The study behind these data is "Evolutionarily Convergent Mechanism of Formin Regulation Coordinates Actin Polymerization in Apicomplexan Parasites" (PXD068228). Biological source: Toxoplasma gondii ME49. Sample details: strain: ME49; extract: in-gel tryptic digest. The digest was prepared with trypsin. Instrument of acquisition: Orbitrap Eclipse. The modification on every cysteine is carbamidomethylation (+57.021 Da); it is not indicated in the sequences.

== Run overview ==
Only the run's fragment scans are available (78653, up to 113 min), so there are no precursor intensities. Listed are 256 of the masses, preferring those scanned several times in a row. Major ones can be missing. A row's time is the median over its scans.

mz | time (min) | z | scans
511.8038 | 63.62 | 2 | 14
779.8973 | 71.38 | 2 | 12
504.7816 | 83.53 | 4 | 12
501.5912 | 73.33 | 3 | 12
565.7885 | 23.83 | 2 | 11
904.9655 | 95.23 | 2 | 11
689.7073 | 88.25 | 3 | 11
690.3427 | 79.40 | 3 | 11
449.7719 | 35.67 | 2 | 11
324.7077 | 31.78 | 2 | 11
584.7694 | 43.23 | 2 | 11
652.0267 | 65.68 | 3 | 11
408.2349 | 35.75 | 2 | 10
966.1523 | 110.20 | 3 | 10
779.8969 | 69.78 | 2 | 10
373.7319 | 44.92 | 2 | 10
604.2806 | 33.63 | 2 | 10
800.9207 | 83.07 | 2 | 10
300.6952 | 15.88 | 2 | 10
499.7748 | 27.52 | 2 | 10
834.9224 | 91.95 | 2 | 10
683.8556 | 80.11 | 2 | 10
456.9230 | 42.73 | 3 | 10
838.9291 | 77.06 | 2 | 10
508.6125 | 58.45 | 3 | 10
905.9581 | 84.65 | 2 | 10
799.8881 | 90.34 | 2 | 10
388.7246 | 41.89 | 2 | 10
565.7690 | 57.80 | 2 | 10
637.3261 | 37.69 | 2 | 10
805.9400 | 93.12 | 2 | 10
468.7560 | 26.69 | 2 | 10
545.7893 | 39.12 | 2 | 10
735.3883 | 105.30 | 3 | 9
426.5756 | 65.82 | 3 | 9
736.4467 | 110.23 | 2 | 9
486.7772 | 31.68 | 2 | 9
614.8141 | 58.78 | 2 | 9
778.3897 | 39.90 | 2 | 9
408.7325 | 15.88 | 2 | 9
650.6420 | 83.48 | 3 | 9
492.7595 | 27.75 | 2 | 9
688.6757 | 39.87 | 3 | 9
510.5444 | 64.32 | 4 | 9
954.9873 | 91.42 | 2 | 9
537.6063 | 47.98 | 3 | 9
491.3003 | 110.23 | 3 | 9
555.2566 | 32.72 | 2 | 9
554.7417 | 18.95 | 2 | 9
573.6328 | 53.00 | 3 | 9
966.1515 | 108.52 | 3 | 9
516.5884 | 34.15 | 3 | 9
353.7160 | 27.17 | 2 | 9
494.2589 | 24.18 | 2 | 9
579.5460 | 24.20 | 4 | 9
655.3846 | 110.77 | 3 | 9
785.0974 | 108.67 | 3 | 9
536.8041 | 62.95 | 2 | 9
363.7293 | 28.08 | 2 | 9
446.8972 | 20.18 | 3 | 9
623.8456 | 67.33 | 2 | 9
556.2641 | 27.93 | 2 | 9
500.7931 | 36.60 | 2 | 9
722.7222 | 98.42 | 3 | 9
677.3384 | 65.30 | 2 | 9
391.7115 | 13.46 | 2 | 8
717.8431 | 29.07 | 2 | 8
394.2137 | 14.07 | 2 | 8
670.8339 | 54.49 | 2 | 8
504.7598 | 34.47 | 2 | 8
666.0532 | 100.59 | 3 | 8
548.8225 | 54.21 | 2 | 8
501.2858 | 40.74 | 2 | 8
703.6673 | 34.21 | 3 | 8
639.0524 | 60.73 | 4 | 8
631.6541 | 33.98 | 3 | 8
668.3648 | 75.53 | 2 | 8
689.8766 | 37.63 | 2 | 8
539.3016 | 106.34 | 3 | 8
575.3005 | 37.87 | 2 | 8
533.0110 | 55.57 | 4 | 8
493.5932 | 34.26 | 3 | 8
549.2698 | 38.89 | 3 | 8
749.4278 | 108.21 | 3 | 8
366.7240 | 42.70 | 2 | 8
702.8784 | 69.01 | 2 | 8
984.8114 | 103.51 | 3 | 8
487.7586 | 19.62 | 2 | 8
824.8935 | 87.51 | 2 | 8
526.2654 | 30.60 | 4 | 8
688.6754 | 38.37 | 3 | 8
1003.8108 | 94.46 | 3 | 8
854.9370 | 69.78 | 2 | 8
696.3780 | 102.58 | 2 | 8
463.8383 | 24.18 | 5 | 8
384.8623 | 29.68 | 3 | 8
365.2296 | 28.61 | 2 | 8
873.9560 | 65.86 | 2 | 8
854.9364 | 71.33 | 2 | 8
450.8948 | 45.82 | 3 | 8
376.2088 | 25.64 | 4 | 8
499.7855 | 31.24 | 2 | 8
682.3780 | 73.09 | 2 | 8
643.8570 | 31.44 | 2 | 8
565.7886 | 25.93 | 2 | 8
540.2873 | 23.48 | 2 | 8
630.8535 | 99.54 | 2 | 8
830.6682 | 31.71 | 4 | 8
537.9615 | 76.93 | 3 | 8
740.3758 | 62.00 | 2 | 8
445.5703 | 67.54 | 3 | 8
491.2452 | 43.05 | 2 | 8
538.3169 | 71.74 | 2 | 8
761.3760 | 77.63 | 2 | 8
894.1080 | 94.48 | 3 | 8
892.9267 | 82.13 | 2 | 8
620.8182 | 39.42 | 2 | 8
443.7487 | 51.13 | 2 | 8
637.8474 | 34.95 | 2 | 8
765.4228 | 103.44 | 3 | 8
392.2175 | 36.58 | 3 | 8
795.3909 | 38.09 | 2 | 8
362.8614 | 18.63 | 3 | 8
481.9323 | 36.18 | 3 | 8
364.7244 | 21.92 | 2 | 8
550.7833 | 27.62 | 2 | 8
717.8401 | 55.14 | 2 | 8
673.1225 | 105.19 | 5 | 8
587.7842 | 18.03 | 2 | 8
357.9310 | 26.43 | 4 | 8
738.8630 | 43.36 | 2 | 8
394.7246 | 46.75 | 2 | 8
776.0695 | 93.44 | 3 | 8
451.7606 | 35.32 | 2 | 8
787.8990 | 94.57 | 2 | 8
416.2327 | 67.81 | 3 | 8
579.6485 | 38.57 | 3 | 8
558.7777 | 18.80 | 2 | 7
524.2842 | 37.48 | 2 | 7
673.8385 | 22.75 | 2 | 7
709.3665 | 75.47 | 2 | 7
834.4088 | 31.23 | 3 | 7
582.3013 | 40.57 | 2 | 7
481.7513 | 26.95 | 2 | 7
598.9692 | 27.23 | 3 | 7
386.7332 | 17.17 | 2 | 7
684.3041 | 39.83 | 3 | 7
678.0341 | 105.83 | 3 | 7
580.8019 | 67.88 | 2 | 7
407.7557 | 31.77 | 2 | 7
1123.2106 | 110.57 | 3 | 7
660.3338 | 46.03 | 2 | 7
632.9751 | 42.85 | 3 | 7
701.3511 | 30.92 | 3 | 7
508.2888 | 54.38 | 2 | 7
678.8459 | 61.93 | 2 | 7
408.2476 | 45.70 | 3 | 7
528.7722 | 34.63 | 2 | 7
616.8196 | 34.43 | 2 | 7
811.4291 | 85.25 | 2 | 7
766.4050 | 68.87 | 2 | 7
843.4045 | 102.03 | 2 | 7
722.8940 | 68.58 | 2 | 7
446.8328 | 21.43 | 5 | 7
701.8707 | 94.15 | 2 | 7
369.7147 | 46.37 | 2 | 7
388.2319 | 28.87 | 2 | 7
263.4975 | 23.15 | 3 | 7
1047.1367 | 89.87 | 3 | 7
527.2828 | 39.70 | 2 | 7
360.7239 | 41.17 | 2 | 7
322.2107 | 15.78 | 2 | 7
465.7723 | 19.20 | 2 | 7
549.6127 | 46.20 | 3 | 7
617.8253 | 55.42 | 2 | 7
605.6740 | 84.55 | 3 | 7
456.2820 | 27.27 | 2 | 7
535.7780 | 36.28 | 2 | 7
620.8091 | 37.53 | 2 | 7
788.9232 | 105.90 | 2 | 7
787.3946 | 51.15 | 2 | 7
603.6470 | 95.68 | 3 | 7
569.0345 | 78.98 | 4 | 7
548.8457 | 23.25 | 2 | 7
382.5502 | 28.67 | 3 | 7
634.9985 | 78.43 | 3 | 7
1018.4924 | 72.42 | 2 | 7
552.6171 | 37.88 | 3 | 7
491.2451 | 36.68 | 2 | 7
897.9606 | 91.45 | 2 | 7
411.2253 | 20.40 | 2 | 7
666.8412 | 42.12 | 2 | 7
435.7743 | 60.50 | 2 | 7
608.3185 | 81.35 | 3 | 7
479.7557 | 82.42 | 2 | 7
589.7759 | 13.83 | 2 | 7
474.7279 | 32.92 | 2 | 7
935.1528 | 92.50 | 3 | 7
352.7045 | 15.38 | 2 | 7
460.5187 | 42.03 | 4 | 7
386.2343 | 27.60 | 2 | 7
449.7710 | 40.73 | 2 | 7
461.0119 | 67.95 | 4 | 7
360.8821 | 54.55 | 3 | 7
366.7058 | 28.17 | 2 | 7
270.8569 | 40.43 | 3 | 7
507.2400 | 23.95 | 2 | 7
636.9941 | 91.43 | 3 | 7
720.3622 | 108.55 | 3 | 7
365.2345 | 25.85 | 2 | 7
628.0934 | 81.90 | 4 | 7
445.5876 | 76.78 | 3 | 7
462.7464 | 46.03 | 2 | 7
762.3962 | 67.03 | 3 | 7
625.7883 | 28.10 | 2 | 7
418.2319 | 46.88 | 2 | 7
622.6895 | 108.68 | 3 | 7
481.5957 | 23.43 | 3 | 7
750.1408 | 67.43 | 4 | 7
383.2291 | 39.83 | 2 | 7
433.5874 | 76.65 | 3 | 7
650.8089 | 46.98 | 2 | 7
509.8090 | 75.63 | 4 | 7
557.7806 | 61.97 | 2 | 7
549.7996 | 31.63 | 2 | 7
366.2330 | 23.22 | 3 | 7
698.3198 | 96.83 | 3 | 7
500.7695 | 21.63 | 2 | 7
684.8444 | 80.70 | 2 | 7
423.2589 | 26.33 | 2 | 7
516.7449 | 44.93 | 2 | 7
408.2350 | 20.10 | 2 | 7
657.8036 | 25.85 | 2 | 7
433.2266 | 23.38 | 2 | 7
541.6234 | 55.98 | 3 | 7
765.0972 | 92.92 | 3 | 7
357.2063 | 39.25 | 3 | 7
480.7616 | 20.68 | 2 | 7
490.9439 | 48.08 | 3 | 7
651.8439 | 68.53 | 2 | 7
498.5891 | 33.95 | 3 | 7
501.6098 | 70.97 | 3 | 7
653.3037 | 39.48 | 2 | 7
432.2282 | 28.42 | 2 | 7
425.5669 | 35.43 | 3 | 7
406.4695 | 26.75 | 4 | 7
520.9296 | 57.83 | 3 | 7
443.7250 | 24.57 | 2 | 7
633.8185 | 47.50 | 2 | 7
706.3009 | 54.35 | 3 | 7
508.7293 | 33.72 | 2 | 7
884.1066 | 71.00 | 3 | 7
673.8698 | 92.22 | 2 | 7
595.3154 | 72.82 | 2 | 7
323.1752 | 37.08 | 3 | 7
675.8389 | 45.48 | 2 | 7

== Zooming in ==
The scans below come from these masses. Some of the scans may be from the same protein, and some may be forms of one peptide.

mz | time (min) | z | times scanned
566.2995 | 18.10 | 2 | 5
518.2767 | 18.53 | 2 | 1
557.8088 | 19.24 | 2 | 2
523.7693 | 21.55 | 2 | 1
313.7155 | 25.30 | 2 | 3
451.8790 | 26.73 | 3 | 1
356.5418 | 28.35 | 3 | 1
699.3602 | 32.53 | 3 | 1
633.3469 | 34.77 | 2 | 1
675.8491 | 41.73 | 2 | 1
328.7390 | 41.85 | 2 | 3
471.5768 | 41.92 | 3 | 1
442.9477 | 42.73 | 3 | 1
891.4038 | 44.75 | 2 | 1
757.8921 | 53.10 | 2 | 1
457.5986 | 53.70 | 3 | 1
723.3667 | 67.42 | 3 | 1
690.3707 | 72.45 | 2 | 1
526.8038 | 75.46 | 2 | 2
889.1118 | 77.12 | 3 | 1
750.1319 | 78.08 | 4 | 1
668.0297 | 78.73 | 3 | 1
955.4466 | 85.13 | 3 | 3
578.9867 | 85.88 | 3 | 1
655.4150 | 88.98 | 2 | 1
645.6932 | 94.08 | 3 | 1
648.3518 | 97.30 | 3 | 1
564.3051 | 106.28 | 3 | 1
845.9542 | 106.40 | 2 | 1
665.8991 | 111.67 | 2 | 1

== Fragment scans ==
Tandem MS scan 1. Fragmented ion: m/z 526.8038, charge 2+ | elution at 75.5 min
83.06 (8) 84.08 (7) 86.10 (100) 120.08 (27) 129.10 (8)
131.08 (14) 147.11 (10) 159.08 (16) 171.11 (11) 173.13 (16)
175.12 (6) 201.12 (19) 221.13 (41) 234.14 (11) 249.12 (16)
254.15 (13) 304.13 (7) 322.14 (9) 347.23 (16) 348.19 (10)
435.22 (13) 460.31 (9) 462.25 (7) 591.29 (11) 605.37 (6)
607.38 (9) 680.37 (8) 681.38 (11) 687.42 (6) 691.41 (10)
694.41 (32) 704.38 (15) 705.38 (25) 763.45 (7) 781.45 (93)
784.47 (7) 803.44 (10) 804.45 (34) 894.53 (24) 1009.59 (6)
Suggested sequence: ASLSSFLLSK, probability 99%
Source protein: SWI2/SNF2 Brahma-like putative (TGME49_278440, S8GAJ1)
Ions assigned: 147.11 y1 | 234.14 y2 | 347.23 y3 | 460.31 y4 | 607.38 y5 | 694.41 y6 | 781.45 y7 | 894.53 y8 | 159.08 b2 | 129.10 y1-H2O | 254.15 b3-H2O | 131.08 a2 | 173.13 int(SL-CO) | 201.12 int(SL) | 304.13 int(SSF-H2O) | 322.14 int(SSF) | 348.19 int(SFL) | 435.22 int(LSSF) | 84.08 imm K-NH3 | 86.10 imm L/I | 120.08 imm F

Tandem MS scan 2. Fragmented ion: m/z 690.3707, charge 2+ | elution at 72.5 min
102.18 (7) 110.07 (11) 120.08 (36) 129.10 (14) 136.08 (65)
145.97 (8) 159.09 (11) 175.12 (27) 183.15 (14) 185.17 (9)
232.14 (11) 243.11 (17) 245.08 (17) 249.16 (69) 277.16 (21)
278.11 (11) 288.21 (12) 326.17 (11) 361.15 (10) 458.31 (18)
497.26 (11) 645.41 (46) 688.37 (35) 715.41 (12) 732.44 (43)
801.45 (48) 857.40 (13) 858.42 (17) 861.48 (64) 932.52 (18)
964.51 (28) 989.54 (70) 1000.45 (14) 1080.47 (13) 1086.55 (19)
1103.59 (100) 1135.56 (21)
Suggested sequence: LYNGAESPIFLR, probability 99%
Source protein: SWI2/SNF2 Brahma-like putative (TGME49_278440, S8GAJ1)
Ions assigned: 175.12 y1 | 288.21 y2 | 645.41 y5 | 732.44 y6 | 861.48 y7 | 932.52 y8 | 989.54 y9 | 1103.59 y10 | 277.16 b2 | 715.41 y6-NH3 | 249.16 a2 | 243.11 int(NGA) | 278.11 int(YN) | 120.08 imm F | 136.08 imm Y

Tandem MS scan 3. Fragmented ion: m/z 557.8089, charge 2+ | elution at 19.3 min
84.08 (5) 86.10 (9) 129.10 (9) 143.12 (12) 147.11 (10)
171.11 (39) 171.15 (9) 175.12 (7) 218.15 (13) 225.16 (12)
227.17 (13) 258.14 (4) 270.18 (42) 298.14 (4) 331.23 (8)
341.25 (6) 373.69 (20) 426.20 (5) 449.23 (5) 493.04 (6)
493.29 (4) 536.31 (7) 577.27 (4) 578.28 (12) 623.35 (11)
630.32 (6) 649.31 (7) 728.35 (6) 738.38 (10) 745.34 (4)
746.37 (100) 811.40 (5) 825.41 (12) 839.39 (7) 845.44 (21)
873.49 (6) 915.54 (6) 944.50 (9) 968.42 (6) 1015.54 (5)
Suggested sequence: VAVVPAEQSSK, probability 99%
Source protein: SWI2/SNF2 Brahma-like putative (TGME49_278440, S8GAJ1)
Ions assigned: 147.11 y1 | 449.23 y4 | 578.28 y5 | 649.31 y6 | 746.37 y7 | 373.69 y7²⁺ | 845.44 y8 | 944.50 y9 | 1015.54 y10 | 171.11 b2 | 270.18 b3 | 129.10 y1-H2O | 728.35 y7-H2O | 143.12 a2 | 298.14 int(PAE) | 426.20 int(PAEQ) | 84.08 imm K-NH3

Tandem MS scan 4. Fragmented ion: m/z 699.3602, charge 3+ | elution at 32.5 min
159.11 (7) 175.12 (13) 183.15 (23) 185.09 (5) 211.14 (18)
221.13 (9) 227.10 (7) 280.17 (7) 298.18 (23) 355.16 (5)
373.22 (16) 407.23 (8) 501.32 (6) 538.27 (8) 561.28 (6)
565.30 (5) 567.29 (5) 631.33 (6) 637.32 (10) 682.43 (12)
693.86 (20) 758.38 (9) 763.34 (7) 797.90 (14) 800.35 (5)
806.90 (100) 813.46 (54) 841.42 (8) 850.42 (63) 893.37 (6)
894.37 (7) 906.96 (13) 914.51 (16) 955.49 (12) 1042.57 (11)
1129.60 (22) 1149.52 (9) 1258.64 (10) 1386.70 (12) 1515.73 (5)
Suggested sequence: VSPLSPEGAESQTPTNKPTR, probability 99%
Source protein: SWI2/SNF2 Brahma-like putative (TGME49_278440, S8GAJ1)
Ions assigned: 175.12 y1 | 373.22 y3 | 501.32 y4 | 813.46 y7 | 407.23 y7²⁺ | 914.51 y8 | 1042.57 y9 | 1129.60 y10 | 565.30 y10²⁺ | 1258.64 y11 | 1386.70 y13 | 693.86 y13²⁺ | 1515.73 y14 | 758.38 y14²⁺ | 806.90 y15²⁺ | 850.42 y16²⁺ | 906.96 y17²⁺ | 955.49 y18²⁺ | 637.32 y18³⁺ | 797.90 y15-H2O²⁺ | 841.42 y16-H2O²⁺ | 159.11 a2 | 183.15 int(PL-CO) | 185.09 int(SP) | 211.14 int(PL) | 227.10 int(PE) | 280.17 int(SPL-H2O) | 298.18 int(SPL) | 355.16 int(PEGA)

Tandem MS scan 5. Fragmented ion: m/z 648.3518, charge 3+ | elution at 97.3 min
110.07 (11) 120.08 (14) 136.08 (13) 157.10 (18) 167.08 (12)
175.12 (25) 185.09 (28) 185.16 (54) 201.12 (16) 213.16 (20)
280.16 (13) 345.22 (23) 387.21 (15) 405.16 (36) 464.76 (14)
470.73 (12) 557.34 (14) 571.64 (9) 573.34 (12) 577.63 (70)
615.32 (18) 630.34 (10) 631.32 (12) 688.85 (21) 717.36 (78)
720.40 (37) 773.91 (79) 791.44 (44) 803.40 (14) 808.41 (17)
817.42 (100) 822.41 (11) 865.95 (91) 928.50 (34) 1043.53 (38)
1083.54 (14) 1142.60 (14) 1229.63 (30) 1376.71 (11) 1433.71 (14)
Suggested sequence: LVPSLGFSVDHAFLDAVR, probability 99%
Source protein: SWI2/SNF2 Brahma-like putative (TGME49_278440, S8GAJ1)
Ions assigned: 175.12 y1 | 345.22 y3 | 573.34 y5 | 720.40 y6 | 791.44 y7 | 928.50 y8 | 464.76 y8²⁺ | 1043.53 y9 | 1142.60 y10 | 1229.63 y11 | 615.32 y11²⁺ | 1376.71 y12 | 688.85 y12²⁺ | 1433.71 y13 | 717.36 y13²⁺ | 773.91 y14²⁺ | 817.42 y15²⁺ | 865.95 y16²⁺ | 577.63 y16³⁺ | 213.16 b2 | 808.41 y15-H2O²⁺ | 185.16 a2 | 157.10 int(PS-CO) | 167.08 int(PS-H2O) | 185.09 int(PS) | 201.12 int(SL) | 110.07 imm H | 120.08 imm F

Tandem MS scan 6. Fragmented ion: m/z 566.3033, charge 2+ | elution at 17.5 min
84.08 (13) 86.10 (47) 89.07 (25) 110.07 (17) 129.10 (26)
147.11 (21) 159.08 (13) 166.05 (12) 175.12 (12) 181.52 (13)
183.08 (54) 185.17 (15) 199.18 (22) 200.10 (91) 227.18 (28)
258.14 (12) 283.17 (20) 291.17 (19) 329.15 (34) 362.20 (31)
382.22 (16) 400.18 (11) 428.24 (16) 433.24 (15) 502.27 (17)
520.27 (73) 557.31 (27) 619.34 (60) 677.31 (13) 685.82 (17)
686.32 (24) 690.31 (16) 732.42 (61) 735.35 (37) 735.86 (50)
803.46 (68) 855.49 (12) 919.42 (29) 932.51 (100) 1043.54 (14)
Suggested sequence: AQEALVSASQK, probability 99%
Source protein: SWI2/SNF2 Brahma-like putative (TGME49_278440, S8GAJ1)
Ions assigned: 147.11 y1 | 362.20 y3 | 433.24 y4 | 520.27 y5 | 619.34 y6 | 732.42 y7 | 803.46 y8 | 932.51 y9 | 200.10 b2 | 329.15 b3 | 400.18 b4 | 129.10 y1-H2O | 258.14 y2-NH3 | 1043.54 y10-NH3 | 183.08 b2-NH3 | 159.08 int(SA) | 84.08 imm K-NH3 | 86.10 imm L/I

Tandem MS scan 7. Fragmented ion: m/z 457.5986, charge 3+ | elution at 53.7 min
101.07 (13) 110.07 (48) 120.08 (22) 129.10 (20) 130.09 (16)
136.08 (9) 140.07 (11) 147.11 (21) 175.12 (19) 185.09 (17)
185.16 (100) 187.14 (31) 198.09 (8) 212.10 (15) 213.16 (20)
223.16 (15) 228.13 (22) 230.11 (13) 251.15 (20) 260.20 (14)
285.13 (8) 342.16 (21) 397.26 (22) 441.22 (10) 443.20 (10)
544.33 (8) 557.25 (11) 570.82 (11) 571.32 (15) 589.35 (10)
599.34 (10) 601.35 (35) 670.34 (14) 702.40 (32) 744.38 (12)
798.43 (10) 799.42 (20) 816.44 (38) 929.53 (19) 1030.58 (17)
Suggested sequence: LVQTLNTGFHIK, probability 99%
Source protein: SWI2/SNF2 Brahma-like putative (TGME49_278440, S8GAJ1)
Ions assigned: 147.11 y1 | 260.20 y2 | 397.26 y3 | 544.33 y4 | 601.35 y5 | 702.40 y6 | 816.44 y7 | 929.53 y8 | 1030.58 y9 | 213.16 b2 | 129.10 y1-H2O | 130.09 y1-NH3 | 798.43 y7-H2O | 799.42 y7-NH3 | 570.82 y10-H2O²⁺ | 185.16 a2 | 212.10 int(QT-H2O) | 223.16 int(HI-CO) | 228.13 int(VQ) | 230.11 int(QT) | 251.15 int(HI) | 285.13 int(FH) | 342.16 int(GFH) | 443.20 int(TGFH) | 101.07 imm Q | 110.07 imm H | 120.08 imm F | 571.32 y10-H2O²⁺ isotope

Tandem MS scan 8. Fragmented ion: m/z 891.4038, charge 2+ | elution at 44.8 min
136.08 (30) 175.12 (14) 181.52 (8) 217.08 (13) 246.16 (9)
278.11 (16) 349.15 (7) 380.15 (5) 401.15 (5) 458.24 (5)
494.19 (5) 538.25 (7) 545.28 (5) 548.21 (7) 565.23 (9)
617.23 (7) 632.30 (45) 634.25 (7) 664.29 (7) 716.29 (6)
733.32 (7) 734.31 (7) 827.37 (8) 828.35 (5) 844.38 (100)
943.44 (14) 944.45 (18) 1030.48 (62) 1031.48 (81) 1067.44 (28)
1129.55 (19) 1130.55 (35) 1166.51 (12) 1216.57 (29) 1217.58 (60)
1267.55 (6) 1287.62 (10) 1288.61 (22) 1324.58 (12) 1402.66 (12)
Suggested sequence: TDLGAGTVGSQMSSEDAR, probability 90%
Source protein: SWI2/SNF2 Brahma-like putative (TGME49_278440, S8GAJ1)
Ions assigned: 175.12 y1 | 246.16 y2 | 664.29 y6 | 1067.44 y10 | 1166.51 y11 | 1267.55 y12 | 1324.58 y13 | 217.08 b2

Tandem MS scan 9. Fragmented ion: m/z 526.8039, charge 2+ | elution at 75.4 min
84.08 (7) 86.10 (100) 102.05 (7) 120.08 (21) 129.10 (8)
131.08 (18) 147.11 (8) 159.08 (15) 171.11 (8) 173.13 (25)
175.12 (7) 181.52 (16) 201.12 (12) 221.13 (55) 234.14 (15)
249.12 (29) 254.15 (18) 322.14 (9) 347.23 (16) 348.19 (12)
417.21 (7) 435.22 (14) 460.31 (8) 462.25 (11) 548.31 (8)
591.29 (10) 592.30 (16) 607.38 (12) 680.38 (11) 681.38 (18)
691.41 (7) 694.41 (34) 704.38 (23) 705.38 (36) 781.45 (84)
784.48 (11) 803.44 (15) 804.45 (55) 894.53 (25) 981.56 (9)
The same precursor as scan 1 and at about the same time. Recurring here: scan 1's y1, y2, y3, y4, y5, y6, y7 and y8.
Suggested sequence: ASLSSFLLSK, probability 99%
Source protein: SWI2/SNF2 Brahma-like putative (TGME49_278440, S8GAJ1)
Ions assigned: 147.11 y1 | 234.14 y2 | 347.23 y3 | 460.31 y4 | 607.38 y5 | 694.41 y6 | 781.45 y7 | 894.53 y8 | 981.56 y9 | 159.08 b2 | 129.10 y1-H2O | 254.15 b3-H2O | 131.08 a2 | 173.13 int(SL-CO) | 201.12 int(SL) | 322.14 int(SSF) | 348.19 int(SFL) | 435.22 int(LSSF) | 84.08 imm K-NH3 | 86.10 imm L/I | 120.08 imm F

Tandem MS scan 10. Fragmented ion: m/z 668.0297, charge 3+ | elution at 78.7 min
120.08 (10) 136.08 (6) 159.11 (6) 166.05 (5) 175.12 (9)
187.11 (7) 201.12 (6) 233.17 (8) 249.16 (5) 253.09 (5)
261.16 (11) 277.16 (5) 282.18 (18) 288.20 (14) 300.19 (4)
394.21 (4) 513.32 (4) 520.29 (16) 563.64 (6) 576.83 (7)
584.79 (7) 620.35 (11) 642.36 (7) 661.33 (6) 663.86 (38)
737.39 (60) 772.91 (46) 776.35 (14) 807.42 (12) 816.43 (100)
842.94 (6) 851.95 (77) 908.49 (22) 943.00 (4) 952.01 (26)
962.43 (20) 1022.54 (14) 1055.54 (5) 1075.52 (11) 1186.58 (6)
Suggested sequence: VSLASAFSSLPSGRPGAELR, probability 99%
Source protein: SWI2/SNF2 Brahma-like putative (TGME49_278440, S8GAJ1)
Ions assigned: 175.12 y1 | 288.20 y2 | 642.36 y6 | 520.29 y10²⁺ | 576.83 y11²⁺ | 620.35 y12²⁺ | 663.86 y13²⁺ | 737.39 y14²⁺ | 772.91 y15²⁺ | 816.43 y16²⁺ | 851.95 y17²⁺ | 908.49 y18²⁺ | 952.01 y19²⁺ | 187.11 b2 | 300.19 b3 | 1022.54 y10-NH3 | 807.42 y16-H2O²⁺ | 842.94 y17-H2O²⁺ | 943.00 y19-H2O²⁺ | 282.18 b3-H2O | 159.11 a2 | 201.12 int(SL) | 120.08 imm F

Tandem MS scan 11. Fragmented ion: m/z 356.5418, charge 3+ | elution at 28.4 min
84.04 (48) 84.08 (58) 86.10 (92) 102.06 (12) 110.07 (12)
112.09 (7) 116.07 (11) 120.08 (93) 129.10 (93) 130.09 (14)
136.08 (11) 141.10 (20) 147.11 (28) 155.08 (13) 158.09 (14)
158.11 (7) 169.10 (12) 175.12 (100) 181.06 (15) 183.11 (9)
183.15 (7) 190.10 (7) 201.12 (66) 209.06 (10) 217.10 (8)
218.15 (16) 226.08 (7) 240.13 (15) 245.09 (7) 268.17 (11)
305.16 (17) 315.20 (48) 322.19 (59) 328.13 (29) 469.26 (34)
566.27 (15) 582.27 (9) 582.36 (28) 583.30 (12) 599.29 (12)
Suggested sequence: DLEKPGLPAK, probability 99%
Source protein: SWI2/SNF2 Brahma-like putative (TGME49_278440, S8GAJ1)
Ions assigned: 147.11 y1 | 218.15 y2 | 315.20 y3 | 158.11 y3²⁺ | 582.36 y6 | 129.10 y1-H2O | 130.09 y1-NH3 | 201.12 a2 | 268.17 int(PGL) | 84.04 imm E-H2O | 84.08 imm K-NH3 | 86.10 imm L/I | 102.06 imm E

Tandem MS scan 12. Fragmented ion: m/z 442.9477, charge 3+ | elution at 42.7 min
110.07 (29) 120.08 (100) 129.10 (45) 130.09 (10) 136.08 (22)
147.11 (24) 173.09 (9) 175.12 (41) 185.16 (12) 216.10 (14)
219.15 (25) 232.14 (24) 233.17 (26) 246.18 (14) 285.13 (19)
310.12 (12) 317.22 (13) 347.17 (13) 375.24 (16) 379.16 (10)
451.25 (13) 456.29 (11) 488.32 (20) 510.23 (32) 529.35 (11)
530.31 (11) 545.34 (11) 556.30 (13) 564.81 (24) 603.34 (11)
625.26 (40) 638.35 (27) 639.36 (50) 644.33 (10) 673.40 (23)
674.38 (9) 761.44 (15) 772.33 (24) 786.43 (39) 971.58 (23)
Suggested sequence: VKKPICLLSIR, probability 90%
Source protein: SWI2/SNF2 Brahma-like putative (TGME49_278440, S8GAJ1)
Ions assigned: 175.12 y1 | 375.24 y3 | 488.32 y4 | 761.44 y6 | 971.58 y8

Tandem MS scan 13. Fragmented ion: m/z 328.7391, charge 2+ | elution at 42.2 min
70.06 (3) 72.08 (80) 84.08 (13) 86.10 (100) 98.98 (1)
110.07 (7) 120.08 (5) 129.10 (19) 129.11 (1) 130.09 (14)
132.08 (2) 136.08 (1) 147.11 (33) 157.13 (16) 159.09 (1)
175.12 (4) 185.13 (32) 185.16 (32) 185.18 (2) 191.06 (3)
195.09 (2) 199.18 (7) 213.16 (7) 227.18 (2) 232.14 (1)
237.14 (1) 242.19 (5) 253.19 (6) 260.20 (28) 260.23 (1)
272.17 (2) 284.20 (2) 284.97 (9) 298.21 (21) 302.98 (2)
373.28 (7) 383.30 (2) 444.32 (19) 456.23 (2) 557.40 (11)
Suggested sequence: unassigned

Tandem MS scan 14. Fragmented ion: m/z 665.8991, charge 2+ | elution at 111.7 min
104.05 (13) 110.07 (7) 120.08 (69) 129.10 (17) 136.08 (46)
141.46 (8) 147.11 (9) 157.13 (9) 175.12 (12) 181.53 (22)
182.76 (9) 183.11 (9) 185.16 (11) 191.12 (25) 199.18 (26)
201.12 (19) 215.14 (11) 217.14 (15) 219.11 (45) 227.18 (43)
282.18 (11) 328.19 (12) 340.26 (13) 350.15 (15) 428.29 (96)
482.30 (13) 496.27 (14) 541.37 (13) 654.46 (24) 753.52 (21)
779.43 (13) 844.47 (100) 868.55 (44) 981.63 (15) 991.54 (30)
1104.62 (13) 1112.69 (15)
Suggested sequence: FAMLDVLLPALK, probability 90%
Source protein: SWI2/SNF2 Brahma-like putative (TGME49_278440, S8GAJ1)
Ions assigned: 147.11 y1 | 428.29 y4 | 541.37 y5 | 654.46 y6 | 753.52 y7 | 868.55 y8 | 981.63 y9 | 1112.69 y10 | 219.11 b2 | 350.15 b3 | 129.10 y1-H2O | 191.12 a2 | 199.18 int(LL-CO) | 227.18 int(LL) | 282.18 int(LPA) | 328.19 int(LDV) | 104.05 imm M | 120.08 imm F

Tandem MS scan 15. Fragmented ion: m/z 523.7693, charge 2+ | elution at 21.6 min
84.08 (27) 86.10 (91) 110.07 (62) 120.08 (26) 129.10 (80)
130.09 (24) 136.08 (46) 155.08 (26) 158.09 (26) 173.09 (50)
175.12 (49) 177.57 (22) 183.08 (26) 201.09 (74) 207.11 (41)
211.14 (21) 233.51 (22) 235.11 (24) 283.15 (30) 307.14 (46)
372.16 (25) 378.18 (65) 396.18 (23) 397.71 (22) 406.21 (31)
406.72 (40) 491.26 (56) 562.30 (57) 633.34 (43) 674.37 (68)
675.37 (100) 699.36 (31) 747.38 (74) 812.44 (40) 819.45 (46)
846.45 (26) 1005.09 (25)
Suggested sequence: EAVNAAIACK, probability 99%
Source protein: SWI2/SNF2 Brahma-like putative (TGME49_278440, S8GAJ1)
Ions assigned: 307.14 y2 | 378.18 y3 | 491.26 y4 | 562.30 y5 | 633.34 y6 | 747.38 y7 | 846.45 y8 | 201.09 b2 | 129.10 y1-H2O | 130.09 y1-NH3 | 183.08 b2-H2O | 396.18 b4-H2O | 173.09 a2 | 84.08 imm K-NH3 | 86.10 imm L/I

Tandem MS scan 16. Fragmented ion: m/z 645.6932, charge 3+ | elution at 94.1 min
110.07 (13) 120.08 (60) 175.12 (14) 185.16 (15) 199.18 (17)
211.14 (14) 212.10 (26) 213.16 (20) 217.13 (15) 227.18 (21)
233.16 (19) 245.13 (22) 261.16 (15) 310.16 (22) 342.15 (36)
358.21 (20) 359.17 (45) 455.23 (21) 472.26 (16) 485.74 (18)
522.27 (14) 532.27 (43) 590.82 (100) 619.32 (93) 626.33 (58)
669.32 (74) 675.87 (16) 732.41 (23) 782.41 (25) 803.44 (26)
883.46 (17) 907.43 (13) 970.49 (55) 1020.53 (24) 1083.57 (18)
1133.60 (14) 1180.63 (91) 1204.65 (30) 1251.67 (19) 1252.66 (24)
Suggested sequence: NPFLIVAPLSTIHGNWR, probability 99%
Source protein: SWI2/SNF2 Brahma-like putative (TGME49_278440, S8GAJ1)
Ions assigned: 175.12 y1 | 532.27 y4 | 669.32 y5 | 782.41 y6 | 883.46 y7 | 970.49 y8 | 485.74 y8²⁺ | 1083.57 y9 | 1180.63 y10 | 590.82 y10²⁺ | 1251.67 y11 | 626.33 y11²⁺ | 675.87 y12²⁺ | 732.41 y13²⁺ | 212.10 b2 | 359.17 b3 | 472.26 b4 | 342.15 b3-NH3 | 455.23 b4-NH3 | 185.16 int(IV-CO) | 199.18 int(LI-CO) | 211.14 int(PL) | 213.16 int(IV) | 217.13 int(PF-CO) | 227.18 int(LI) | 233.16 int(FL-CO) | 245.13 int(PF) | 261.16 int(FL) | 358.21 int(PFL) | 110.07 imm H | 120.08 imm F | 1252.66 y11 isotope

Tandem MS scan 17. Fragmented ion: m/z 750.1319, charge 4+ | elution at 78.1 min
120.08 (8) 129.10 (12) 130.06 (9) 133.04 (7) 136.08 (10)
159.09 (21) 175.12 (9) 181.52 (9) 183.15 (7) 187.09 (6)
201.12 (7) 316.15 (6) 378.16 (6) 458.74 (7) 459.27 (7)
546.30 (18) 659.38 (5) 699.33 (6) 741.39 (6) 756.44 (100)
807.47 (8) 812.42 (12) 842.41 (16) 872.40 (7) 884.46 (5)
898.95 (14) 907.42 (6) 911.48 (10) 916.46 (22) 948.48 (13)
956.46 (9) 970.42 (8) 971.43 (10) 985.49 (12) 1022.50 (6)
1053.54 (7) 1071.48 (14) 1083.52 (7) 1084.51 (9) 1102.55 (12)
Suggested sequence: EKAEVADELPSKQEEIVWCPLSGVQR, probability 90%
Source protein: SWI2/SNF2 Brahma-like putative (TGME49_278440, S8GAJ1)
Ions assigned: 175.12 y1 | 459.27 y4 | 546.30 y5 | 659.38 y6 | 756.44 y7 | 916.46 y8 | 458.74 y8²⁺ | 1102.55 y9 | 872.40 b8 | 985.49 b9 | 842.41 b15²⁺ | 898.95 b16²⁺ | 948.48 b17²⁺ | 201.12 int(LS) | 699.33 int(PSKQEE) | 133.04 imm C(cam) | 159.09 imm W

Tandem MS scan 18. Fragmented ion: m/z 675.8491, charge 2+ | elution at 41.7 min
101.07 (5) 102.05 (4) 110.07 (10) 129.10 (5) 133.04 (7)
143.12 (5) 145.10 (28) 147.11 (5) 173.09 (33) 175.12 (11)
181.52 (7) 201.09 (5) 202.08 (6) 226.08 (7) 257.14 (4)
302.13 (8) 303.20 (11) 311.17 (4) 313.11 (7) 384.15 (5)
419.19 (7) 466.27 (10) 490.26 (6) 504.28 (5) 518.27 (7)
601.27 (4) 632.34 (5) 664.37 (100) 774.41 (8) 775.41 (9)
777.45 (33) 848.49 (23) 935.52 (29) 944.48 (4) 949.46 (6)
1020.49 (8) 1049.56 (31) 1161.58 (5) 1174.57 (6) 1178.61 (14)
Suggested sequence: TAENSALPTYGVK, probability 99%
Source protein: SWI2/SNF2 Brahma-like putative (TGME49_278440, S8GAJ1)
Ions assigned: 147.11 y1 | 303.20 y3 | 466.27 y4 | 664.37 y6 | 777.45 y7 | 848.49 y8 | 935.52 y9 | 1049.56 y10 | 1178.61 y11 | 173.09 b2 | 302.13 b3 | 129.10 y1-H2O | 1161.58 y11-NH3 | 145.10 a2 | 201.09 int(AE) | 202.08 int(NS) | 419.19 int(PTYG) | 102.05 imm E

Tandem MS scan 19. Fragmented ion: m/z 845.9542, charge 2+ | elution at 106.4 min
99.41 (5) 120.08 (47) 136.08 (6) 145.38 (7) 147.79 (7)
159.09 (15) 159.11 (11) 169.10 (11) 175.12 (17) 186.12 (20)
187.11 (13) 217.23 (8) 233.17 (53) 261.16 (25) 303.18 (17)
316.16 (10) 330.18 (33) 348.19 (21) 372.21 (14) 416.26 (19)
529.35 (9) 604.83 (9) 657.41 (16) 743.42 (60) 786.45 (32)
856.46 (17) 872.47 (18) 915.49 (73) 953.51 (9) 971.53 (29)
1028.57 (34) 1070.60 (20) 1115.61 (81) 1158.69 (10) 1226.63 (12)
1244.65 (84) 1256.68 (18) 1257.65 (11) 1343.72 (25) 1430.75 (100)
Suggested sequence: FISVESIEEQILQR, probability 99%
Source protein: SWI2/SNF2 Brahma-like putative (TGME49_278440, S8GAJ1)
Ions assigned: 175.12 y1 | 303.18 y2 | 416.26 y3 | 529.35 y4 | 657.41 y5 | 786.45 y6 | 915.49 y7 | 1028.57 y8 | 1115.61 y9 | 1244.65 y10 | 1343.72 y11 | 1430.75 y12 | 261.16 b2 | 348.19 b3 | 1226.63 y10-H2O | 330.18 b3-H2O | 1257.65 b11-H2O | 233.17 a2 | 159.11 int(SV-CO) | 169.10 int(SV-H2O) | 187.11 int(SV) | 120.08 imm F
Looks chimeric with: NVPM(+15.99)KEILQPLWVVEPPNFLR, charge 3, m/z 845.80; its peaks: 743.42 y6 | 971.53 y8 | 1070.60 y9 | 1256.68 y10

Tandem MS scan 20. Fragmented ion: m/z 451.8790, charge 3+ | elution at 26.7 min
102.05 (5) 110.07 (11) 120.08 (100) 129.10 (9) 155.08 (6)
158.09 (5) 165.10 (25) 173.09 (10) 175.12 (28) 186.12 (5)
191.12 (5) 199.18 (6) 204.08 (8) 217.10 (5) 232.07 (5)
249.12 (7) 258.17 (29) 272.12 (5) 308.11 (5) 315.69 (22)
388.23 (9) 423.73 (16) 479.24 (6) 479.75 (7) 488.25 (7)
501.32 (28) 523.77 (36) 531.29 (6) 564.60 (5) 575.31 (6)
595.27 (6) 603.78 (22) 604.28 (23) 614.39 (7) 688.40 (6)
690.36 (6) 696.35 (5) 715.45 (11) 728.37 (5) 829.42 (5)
Suggested sequence: FCAETDDALRR, probability 99%
Source protein: SWI2/SNF2 Brahma-like putative (TGME49_278440, S8GAJ1)
Ions assigned: 175.12 y1 | 258.17 y4²⁺ | 315.69 y5²⁺ | 423.73 y7²⁺ | 488.25 y8²⁺ | 523.77 y9²⁺ | 603.78 y10²⁺ | 308.11 b2 | 158.09 y1-NH3 | 728.37 y6-NH3 | 829.42 y7-NH3 | 479.24 y8-H2O²⁺ | 595.27 y10-NH3²⁺ | 204.08 int(CA-CO) | 232.07 int(CA) | 102.05 imm E | 120.08 imm F | 604.28 y10²⁺ isotope

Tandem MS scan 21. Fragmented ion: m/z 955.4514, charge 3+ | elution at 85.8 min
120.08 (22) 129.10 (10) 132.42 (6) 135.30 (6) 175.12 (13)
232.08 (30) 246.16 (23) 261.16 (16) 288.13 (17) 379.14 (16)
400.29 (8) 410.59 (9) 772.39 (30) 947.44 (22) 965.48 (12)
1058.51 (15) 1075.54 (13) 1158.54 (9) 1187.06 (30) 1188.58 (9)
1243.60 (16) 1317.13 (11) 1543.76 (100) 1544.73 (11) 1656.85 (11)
Suggested sequence: ACFLGAEGEDSALPEELKSEALGEDAR, probability 90%
Source protein: SWI2/SNF2 Brahma-like putative (TGME49_278440, S8GAJ1)
Ions assigned: 175.12 y1 | 246.16 y2 | 947.44 y9 | 1075.54 y10 | 1543.76 y14 | 772.39 y14²⁺ | 1656.85 y15 | 965.48 y18²⁺ | 1058.51 y20²⁺ | 1158.54 y22²⁺ | 1187.06 y23²⁺ | 1243.60 y24²⁺ | 1317.13 y25²⁺ | 232.08 b2 | 379.14 b3 | 261.16 int(FL) | 120.08 imm F

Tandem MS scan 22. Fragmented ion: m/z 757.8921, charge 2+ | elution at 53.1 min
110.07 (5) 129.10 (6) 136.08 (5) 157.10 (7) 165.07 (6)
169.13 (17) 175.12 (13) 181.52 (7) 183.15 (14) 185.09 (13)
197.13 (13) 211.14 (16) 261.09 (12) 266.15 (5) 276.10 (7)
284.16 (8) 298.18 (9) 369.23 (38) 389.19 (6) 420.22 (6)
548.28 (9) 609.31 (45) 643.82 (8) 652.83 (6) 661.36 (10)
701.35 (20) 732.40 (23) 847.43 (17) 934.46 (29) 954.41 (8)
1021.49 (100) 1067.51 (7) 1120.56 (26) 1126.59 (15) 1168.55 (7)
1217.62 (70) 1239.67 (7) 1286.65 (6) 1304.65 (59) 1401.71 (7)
Suggested sequence: LPSPVSSDALQASSR, probability 99%
Source protein: SWI2/SNF2 Brahma-like putative (TGME49_278440, S8GAJ1)
Ions assigned: 175.12 y1 | 420.22 y4 | 548.28 y5 | 661.36 y6 | 732.40 y7 | 847.43 y8 | 934.46 y9 | 1021.49 y10 | 1120.56 y11 | 1217.62 y12 | 609.31 y12²⁺ | 1304.65 y13 | 652.83 y13²⁺ | 1401.71 y14 | 701.35 y14²⁺ | 211.14 b2 | 298.18 b3 | 1286.65 y13-H2O | 643.82 y13-H2O²⁺ | 183.15 a2 | 157.10 int(PS-CO) | 169.13 int(PV-CO) | 185.09 int(PS) | 197.13 int(PV) | 266.15 int(SPV-H2O) | 284.16 int(SPV)

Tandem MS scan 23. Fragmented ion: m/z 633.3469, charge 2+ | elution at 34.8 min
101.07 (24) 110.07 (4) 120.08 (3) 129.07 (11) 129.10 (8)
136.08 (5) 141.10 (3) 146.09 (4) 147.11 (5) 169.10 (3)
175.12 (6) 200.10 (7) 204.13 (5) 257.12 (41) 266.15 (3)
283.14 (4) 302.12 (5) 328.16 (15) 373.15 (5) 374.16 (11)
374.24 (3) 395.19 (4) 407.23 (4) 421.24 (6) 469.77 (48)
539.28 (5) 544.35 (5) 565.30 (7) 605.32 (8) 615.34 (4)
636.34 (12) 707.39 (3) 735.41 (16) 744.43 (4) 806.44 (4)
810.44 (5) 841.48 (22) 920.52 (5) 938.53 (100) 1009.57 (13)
Suggested sequence: GAQAPPAEGLAVGK, probability 99%
Source protein: SWI2/SNF2 Brahma-like putative (TGME49_278440, S8GAJ1)
Ions assigned: 147.11 y1 | 204.13 y2 | 374.24 y4 | 544.35 y6 | 744.43 y8 | 841.48 y9 | 421.24 y9²⁺ | 938.53 y10 | 469.77 y10²⁺ | 1009.57 y11 | 129.07 b2 | 257.12 b3 | 328.16 b4 | 129.10 y1-H2O | 920.52 y10-H2O | 101.07 a2 | 141.10 int(AP-CO) | 169.10 int(AP) | 200.10 int(AQ) | 266.15 int(APP) | 395.19 int(PPAE) | 565.30 int(PPAEGL)

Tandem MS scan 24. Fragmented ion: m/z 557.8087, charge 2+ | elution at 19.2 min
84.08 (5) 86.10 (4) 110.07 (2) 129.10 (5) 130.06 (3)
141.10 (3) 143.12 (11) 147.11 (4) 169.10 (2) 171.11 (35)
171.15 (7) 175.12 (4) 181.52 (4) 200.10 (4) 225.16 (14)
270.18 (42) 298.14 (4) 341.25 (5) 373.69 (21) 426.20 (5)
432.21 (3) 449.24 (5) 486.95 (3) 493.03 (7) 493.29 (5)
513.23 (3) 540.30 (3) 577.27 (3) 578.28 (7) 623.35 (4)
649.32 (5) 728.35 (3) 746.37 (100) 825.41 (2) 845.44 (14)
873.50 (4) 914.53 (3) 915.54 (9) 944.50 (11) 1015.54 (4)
Same precursor as scan 3 and at about the same time. Recurring here: that scan's y4, y5, y6, y7, y7²⁺, y8, y9 and y10.
Suggested sequence: VAVVPAEQSSK, probability 99%
Source protein: SWI2/SNF2 Brahma-like putative (TGME49_278440, S8GAJ1)
Ions assigned: 147.11 y1 | 449.24 y4 | 578.28 y5 | 649.32 y6 | 746.37 y7 | 373.69 y7²⁺ | 845.44 y8 | 944.50 y9 | 1015.54 y10 | 171.11 b2 | 270.18 b3 | 129.10 y1-H2O | 432.21 y4-NH3 | 728.35 y7-H2O | 143.12 a2 | 141.10 int(PA-CO) | 169.10 int(PA) | 298.14 int(PAE) | 426.20 int(PAEQ) | 513.23 int(PAEQS) | 84.08 imm K-NH3

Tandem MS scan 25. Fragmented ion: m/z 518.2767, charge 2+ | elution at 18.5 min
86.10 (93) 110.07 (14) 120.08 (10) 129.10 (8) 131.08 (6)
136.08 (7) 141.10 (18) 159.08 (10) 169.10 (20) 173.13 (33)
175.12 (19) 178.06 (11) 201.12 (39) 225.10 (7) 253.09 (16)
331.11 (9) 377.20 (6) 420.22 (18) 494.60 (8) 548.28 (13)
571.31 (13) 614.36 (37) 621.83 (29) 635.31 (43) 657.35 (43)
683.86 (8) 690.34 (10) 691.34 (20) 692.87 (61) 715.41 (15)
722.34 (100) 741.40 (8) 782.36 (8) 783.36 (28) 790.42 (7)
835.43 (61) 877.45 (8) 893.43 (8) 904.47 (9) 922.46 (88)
Suggested sequence: ISLSSQGTSR, probability 99%
Source protein: SWI2/SNF2 Brahma-like putative (TGME49_278440, S8GAJ1)
Ions assigned: 175.12 y1 | 420.22 y4 | 548.28 y5 | 635.31 y6 | 722.34 y7 | 835.43 y8 | 922.46 y9 | 201.12 b2 | 173.13 a2 | 131.08 int(GT-CO) | 159.08 int(GT) | 86.10 imm L/I

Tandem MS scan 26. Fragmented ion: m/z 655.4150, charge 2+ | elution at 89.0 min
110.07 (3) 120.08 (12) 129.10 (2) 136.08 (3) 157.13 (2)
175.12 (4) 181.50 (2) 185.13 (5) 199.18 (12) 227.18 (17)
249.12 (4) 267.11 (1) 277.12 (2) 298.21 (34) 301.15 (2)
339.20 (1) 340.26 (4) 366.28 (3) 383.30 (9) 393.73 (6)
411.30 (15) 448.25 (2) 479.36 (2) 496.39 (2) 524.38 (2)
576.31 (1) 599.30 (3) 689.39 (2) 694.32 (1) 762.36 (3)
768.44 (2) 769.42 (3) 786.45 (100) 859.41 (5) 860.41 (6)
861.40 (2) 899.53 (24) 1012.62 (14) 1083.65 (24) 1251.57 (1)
Suggested sequence: LLALLPLQSSVR, probability 99%
Source protein: SWI2/SNF2 Brahma-like putative (TGME49_278440, S8GAJ1)
Ions assigned: 175.12 y1 | 448.25 y4 | 576.31 y5 | 689.39 y6 | 786.45 y7 | 393.73 y7²⁺ | 899.53 y8 | 1012.62 y9 | 1083.65 y10 | 227.18 b2 | 298.21 b3 | 411.30 b4 | 524.38 b5 | 768.44 y7-H2O | 769.42 y7-NH3 | 199.18 a2 | 383.30 a4 | 496.39 a5 | 157.13 int(LA-CO) | 185.13 int(LA) | 339.20 int(PLQ)

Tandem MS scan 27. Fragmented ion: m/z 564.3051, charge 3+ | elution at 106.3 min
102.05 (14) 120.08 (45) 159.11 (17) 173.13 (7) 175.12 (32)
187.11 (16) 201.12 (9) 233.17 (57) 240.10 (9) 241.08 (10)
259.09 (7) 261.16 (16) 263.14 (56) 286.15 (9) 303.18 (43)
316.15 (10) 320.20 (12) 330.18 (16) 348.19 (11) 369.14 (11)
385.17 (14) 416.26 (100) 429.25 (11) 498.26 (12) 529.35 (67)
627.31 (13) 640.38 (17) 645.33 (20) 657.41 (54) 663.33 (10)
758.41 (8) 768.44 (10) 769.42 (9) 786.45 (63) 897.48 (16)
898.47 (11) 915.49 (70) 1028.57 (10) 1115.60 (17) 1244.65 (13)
The same neutral mass as scan 19, at another charge and at about the same time. Shared peaks include that scan's y3, y4, y5, y6, y7, y8, y9 and y10.
Suggested sequence: FISVESIEEQILQR, probability 99%
Source protein: SWI2/SNF2 Brahma-like putative (TGME49_278440, S8GAJ1)
Ions assigned: 175.12 y1 | 303.18 y2 | 416.26 y3 | 529.35 y4 | 657.41 y5 | 786.45 y6 | 915.49 y7 | 1028.57 y8 | 1115.60 y9 | 1244.65 y10 | 261.16 b2 | 348.19 b3 | 663.33 b6 | 286.15 y2-NH3 | 640.38 y5-NH3 | 768.44 y6-H2O | 769.42 y6-NH3 | 897.48 y7-H2O | 898.47 y7-NH3 | 330.18 b3-H2O | 429.25 b4-H2O | 645.33 b6-H2O | 758.41 b7-H2O | 233.17 a2 | 320.20 a3 | 159.11 int(SV-CO) | 173.13 int(IS-CO) | 187.11 int(SV) | 201.12 int(IS) | 241.08 int(EE-H2O) | 259.09 int(EE) | 316.15 int(SVE) | 102.05 imm E | 120.08 imm F

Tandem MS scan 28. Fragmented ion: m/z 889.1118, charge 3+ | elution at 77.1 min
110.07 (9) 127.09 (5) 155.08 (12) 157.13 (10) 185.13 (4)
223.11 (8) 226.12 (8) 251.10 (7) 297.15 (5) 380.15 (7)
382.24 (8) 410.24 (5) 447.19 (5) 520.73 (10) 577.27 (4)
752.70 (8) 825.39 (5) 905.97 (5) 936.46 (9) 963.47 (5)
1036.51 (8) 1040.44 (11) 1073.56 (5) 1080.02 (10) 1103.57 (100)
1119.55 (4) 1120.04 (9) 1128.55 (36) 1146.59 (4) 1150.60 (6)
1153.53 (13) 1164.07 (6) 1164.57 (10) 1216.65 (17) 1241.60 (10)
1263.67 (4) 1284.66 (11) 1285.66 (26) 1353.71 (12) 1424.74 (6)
Suggested sequence: ALGPAPSFDAENAAHLPSSSSLVSSPR, probability 90%
Source protein: SWI2/SNF2 Brahma-like putative (TGME49_278440, S8GAJ1)
Ions assigned: 1103.57 y11 | 1216.65 y12 | 1353.71 y13 | 1424.74 y14 | 1036.51 y20²⁺ | 1080.02 y21²⁺ | 1128.55 y22²⁺ | 1164.07 y23²⁺ | 185.13 b2 | 410.24 b5 | 1119.55 y22-H2O²⁺ | 1120.04 y22-NH3²⁺ | 1153.53 b12-NH3 | 157.13 a2 | 382.24 a5 | 127.09 int(GP-CO) | 155.08 int(GP) | 226.12 int(GPA) | 447.19 int(PSFD) | 110.07 imm H | 1164.57 y23²⁺ isotope

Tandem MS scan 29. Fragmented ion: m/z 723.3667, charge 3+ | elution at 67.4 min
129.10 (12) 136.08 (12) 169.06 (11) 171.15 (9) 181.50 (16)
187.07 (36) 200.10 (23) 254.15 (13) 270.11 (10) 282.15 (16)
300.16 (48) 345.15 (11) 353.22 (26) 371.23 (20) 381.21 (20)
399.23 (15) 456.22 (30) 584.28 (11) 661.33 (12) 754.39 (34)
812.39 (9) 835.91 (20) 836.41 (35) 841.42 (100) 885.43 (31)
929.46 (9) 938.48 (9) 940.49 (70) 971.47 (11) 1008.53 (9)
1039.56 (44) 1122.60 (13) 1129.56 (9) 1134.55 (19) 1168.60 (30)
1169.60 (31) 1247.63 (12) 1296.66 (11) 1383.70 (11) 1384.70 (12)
Suggested sequence: EGLVVGTESQEVVSGLQGHDK, probability 99%
Source protein: SWI2/SNF2 Brahma-like putative (TGME49_278440, S8GAJ1)
Ions assigned: 200.10 y3²⁺ | 456.22 y4 | 584.28 y5 | 754.39 y7 | 841.42 y8 | 940.49 y9 | 1039.56 y10 | 1168.60 y11 | 1296.66 y12 | 1383.70 y13 | 835.91 y16²⁺ | 885.43 y17²⁺ | 187.07 b2 | 300.16 b3 | 399.23 b4 | 129.10 y1-H2O | 169.06 b2-H2O | 282.15 b3-H2O | 381.21 b4-H2O | 371.23 a4 | 836.41 y16²⁺ isotope | 1169.60 y11 isotope | 1384.70 y13 isotope

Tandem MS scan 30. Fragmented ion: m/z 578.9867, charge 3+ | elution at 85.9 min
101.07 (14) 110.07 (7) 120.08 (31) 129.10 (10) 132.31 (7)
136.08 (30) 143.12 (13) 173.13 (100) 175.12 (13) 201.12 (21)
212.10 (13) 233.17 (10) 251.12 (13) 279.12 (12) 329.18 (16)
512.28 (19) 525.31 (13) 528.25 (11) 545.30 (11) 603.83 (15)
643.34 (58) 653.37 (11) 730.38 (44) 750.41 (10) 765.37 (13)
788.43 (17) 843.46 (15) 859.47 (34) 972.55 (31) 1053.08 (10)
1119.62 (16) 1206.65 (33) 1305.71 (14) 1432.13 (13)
Suggested sequence: TVQTVSFLAYLHEVK, probability 99%
Source protein: SWI2/SNF2 Brahma-like putative (TGME49_278440, S8GAJ1)
Ions assigned: 512.28 y4 | 788.43 y6 | 859.47 y7 | 972.55 y8 | 1119.62 y9 | 1206.65 y10 | 603.83 y10²⁺ | 1305.71 y11 | 653.37 y11²⁺ | 545.30 y14³⁺ | 201.12 b2 | 329.18 b3 | 129.10 y1-H2O | 173.13 a2 | 101.07 imm Q | 110.07 imm H | 120.08 imm F | 136.08 imm Y

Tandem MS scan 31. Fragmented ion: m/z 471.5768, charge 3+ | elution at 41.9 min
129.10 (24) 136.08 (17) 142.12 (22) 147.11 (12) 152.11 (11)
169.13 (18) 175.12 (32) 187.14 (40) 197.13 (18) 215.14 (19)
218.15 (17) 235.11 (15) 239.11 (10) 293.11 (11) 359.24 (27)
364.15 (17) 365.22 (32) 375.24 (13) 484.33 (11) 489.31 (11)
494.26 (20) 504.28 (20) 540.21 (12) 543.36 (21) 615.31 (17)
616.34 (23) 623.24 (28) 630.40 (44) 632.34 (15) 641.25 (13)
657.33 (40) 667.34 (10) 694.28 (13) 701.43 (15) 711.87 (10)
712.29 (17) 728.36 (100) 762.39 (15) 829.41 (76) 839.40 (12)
Suggested sequence: THDDATAASALLAR, probability 99%
Source protein: SWI2/SNF2 Brahma-like putative (TGME49_278440, S8GAJ1)
Ions assigned: 175.12 y1 | 359.24 y3 | 543.36 y5 | 630.40 y6 | 701.43 y7 | 239.11 b2 | 540.21 b5 | 641.25 b6 | 712.29 b7 | 623.24 b6-H2O | 694.28 b7-H2O

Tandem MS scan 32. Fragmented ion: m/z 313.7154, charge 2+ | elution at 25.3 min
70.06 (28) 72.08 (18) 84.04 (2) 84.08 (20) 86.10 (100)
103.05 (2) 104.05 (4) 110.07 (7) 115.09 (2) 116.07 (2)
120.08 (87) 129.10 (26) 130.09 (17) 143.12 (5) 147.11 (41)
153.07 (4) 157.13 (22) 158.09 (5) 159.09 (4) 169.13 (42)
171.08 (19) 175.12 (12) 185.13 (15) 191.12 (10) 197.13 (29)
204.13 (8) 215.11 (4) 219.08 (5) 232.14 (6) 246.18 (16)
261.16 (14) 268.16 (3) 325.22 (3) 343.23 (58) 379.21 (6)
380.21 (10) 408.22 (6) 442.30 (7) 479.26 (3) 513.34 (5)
Suggested sequence: unknown

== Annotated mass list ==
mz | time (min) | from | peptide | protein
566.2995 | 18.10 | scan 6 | AQEALVSASQK | SWI2/SNF2 Brahma-like putative (S8GAJ1)
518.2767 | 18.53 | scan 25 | ISLSSQGTSR | SWI2/SNF2 Brahma-like putative (S8GAJ1)
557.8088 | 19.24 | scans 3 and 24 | VAVVPAEQSSK | SWI2/SNF2 Brahma-like putative (S8GAJ1)
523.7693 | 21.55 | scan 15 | EAVNAAIACK | SWI2/SNF2 Brahma-like putative (S8GAJ1)
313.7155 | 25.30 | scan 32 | unlabelled | -
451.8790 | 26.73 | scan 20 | FCAETDDALRR | SWI2/SNF2 Brahma-like putative (S8GAJ1)
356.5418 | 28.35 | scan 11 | DLEKPGLPAK | SWI2/SNF2 Brahma-like putative (S8GAJ1)
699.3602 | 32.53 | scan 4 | VSPLSPEGAESQTPTNKPTR | SWI2/SNF2 Brahma-like putative (S8GAJ1)
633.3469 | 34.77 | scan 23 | GAQAPPAEGLAVGK | SWI2/SNF2 Brahma-like putative (S8GAJ1)
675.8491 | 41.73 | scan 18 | TAENSALPTYGVK | SWI2/SNF2 Brahma-like putative (S8GAJ1)
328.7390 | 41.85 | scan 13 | unlabelled | -
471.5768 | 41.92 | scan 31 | THDDATAASALLAR | SWI2/SNF2 Brahma-like putative (S8GAJ1)
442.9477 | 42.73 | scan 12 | VKKPICLLSIR | SWI2/SNF2 Brahma-like putative (S8GAJ1)
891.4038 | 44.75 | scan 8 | TDLGAGTVGSQMSSEDAR | SWI2/SNF2 Brahma-like putative (S8GAJ1)
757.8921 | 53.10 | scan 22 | LPSPVSSDALQASSR | SWI2/SNF2 Brahma-like putative (S8GAJ1)
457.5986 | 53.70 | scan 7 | LVQTLNTGFHIK | SWI2/SNF2 Brahma-like putative (S8GAJ1)
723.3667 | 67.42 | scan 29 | EGLVVGTESQEVVSGLQGHDK | SWI2/SNF2 Brahma-like putative (S8GAJ1)
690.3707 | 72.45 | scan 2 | LYNGAESPIFLR | SWI2/SNF2 Brahma-like putative (S8GAJ1)
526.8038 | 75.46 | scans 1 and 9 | ASLSSFLLSK | SWI2/SNF2 Brahma-like putative (S8GAJ1)
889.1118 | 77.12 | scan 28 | ALGPAPSFDAENAAHLPSSSSLVSSPR | SWI2/SNF2 Brahma-like putative (S8GAJ1)
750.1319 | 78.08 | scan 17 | EKAEVADELPSKQEEIVWCPLSGVQR | SWI2/SNF2 Brahma-like putative (S8GAJ1)
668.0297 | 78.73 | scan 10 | VSLASAFSSLPSGRPGAELR | SWI2/SNF2 Brahma-like putative (S8GAJ1)
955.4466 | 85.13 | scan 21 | ACFLGAEGEDSALPEELKSEALGEDAR | SWI2/SNF2 Brahma-like putative (S8GAJ1)
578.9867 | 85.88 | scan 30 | TVQTVSFLAYLHEVK | SWI2/SNF2 Brahma-like putative (S8GAJ1)
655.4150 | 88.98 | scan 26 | LLALLPLQSSVR | SWI2/SNF2 Brahma-like putative (S8GAJ1)
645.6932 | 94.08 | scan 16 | NPFLIVAPLSTIHGNWR | SWI2/SNF2 Brahma-like putative (S8GAJ1)
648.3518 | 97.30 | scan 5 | LVPSLGFSVDHAFLDAVR | SWI2/SNF2 Brahma-like putative (S8GAJ1)
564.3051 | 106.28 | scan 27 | FISVESIEEQILQR | SWI2/SNF2 Brahma-like putative (S8GAJ1)
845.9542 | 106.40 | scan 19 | FISVESIEEQILQR | SWI2/SNF2 Brahma-like putative (S8GAJ1)
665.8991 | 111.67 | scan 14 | FAMLDVLLPALK | SWI2/SNF2 Brahma-like putative (S8GAJ1)

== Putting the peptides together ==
- Scans 1, 2, 3, 4, 5, 6, 7, 8, 9, 10, 11, 12, 14, 15, 16, 17, 18, 19, 20, 21, 22, 23, 24, 25, 26, 27, 28, 29, 30 and 31: 27 peptides of SWI2/SNF2 Brahma-like putative (TGME49_278440, S8GAJ1). These scans cover residues 193-207, 378-397, 451-481, 588-605, 805-815, 858-884, 894-904, 911-922, 1014-1040, 1184-1193, 1251-1265, 1269-1285, 1406-1417, 1504-1529, 1576-1587, 1698-1711, 1821-1831, 2014-2027, 2045-2054, 2075-2085, 2112-2123, 2316-2360, 2363-2382 and 2413-2422 of its 2668 residues.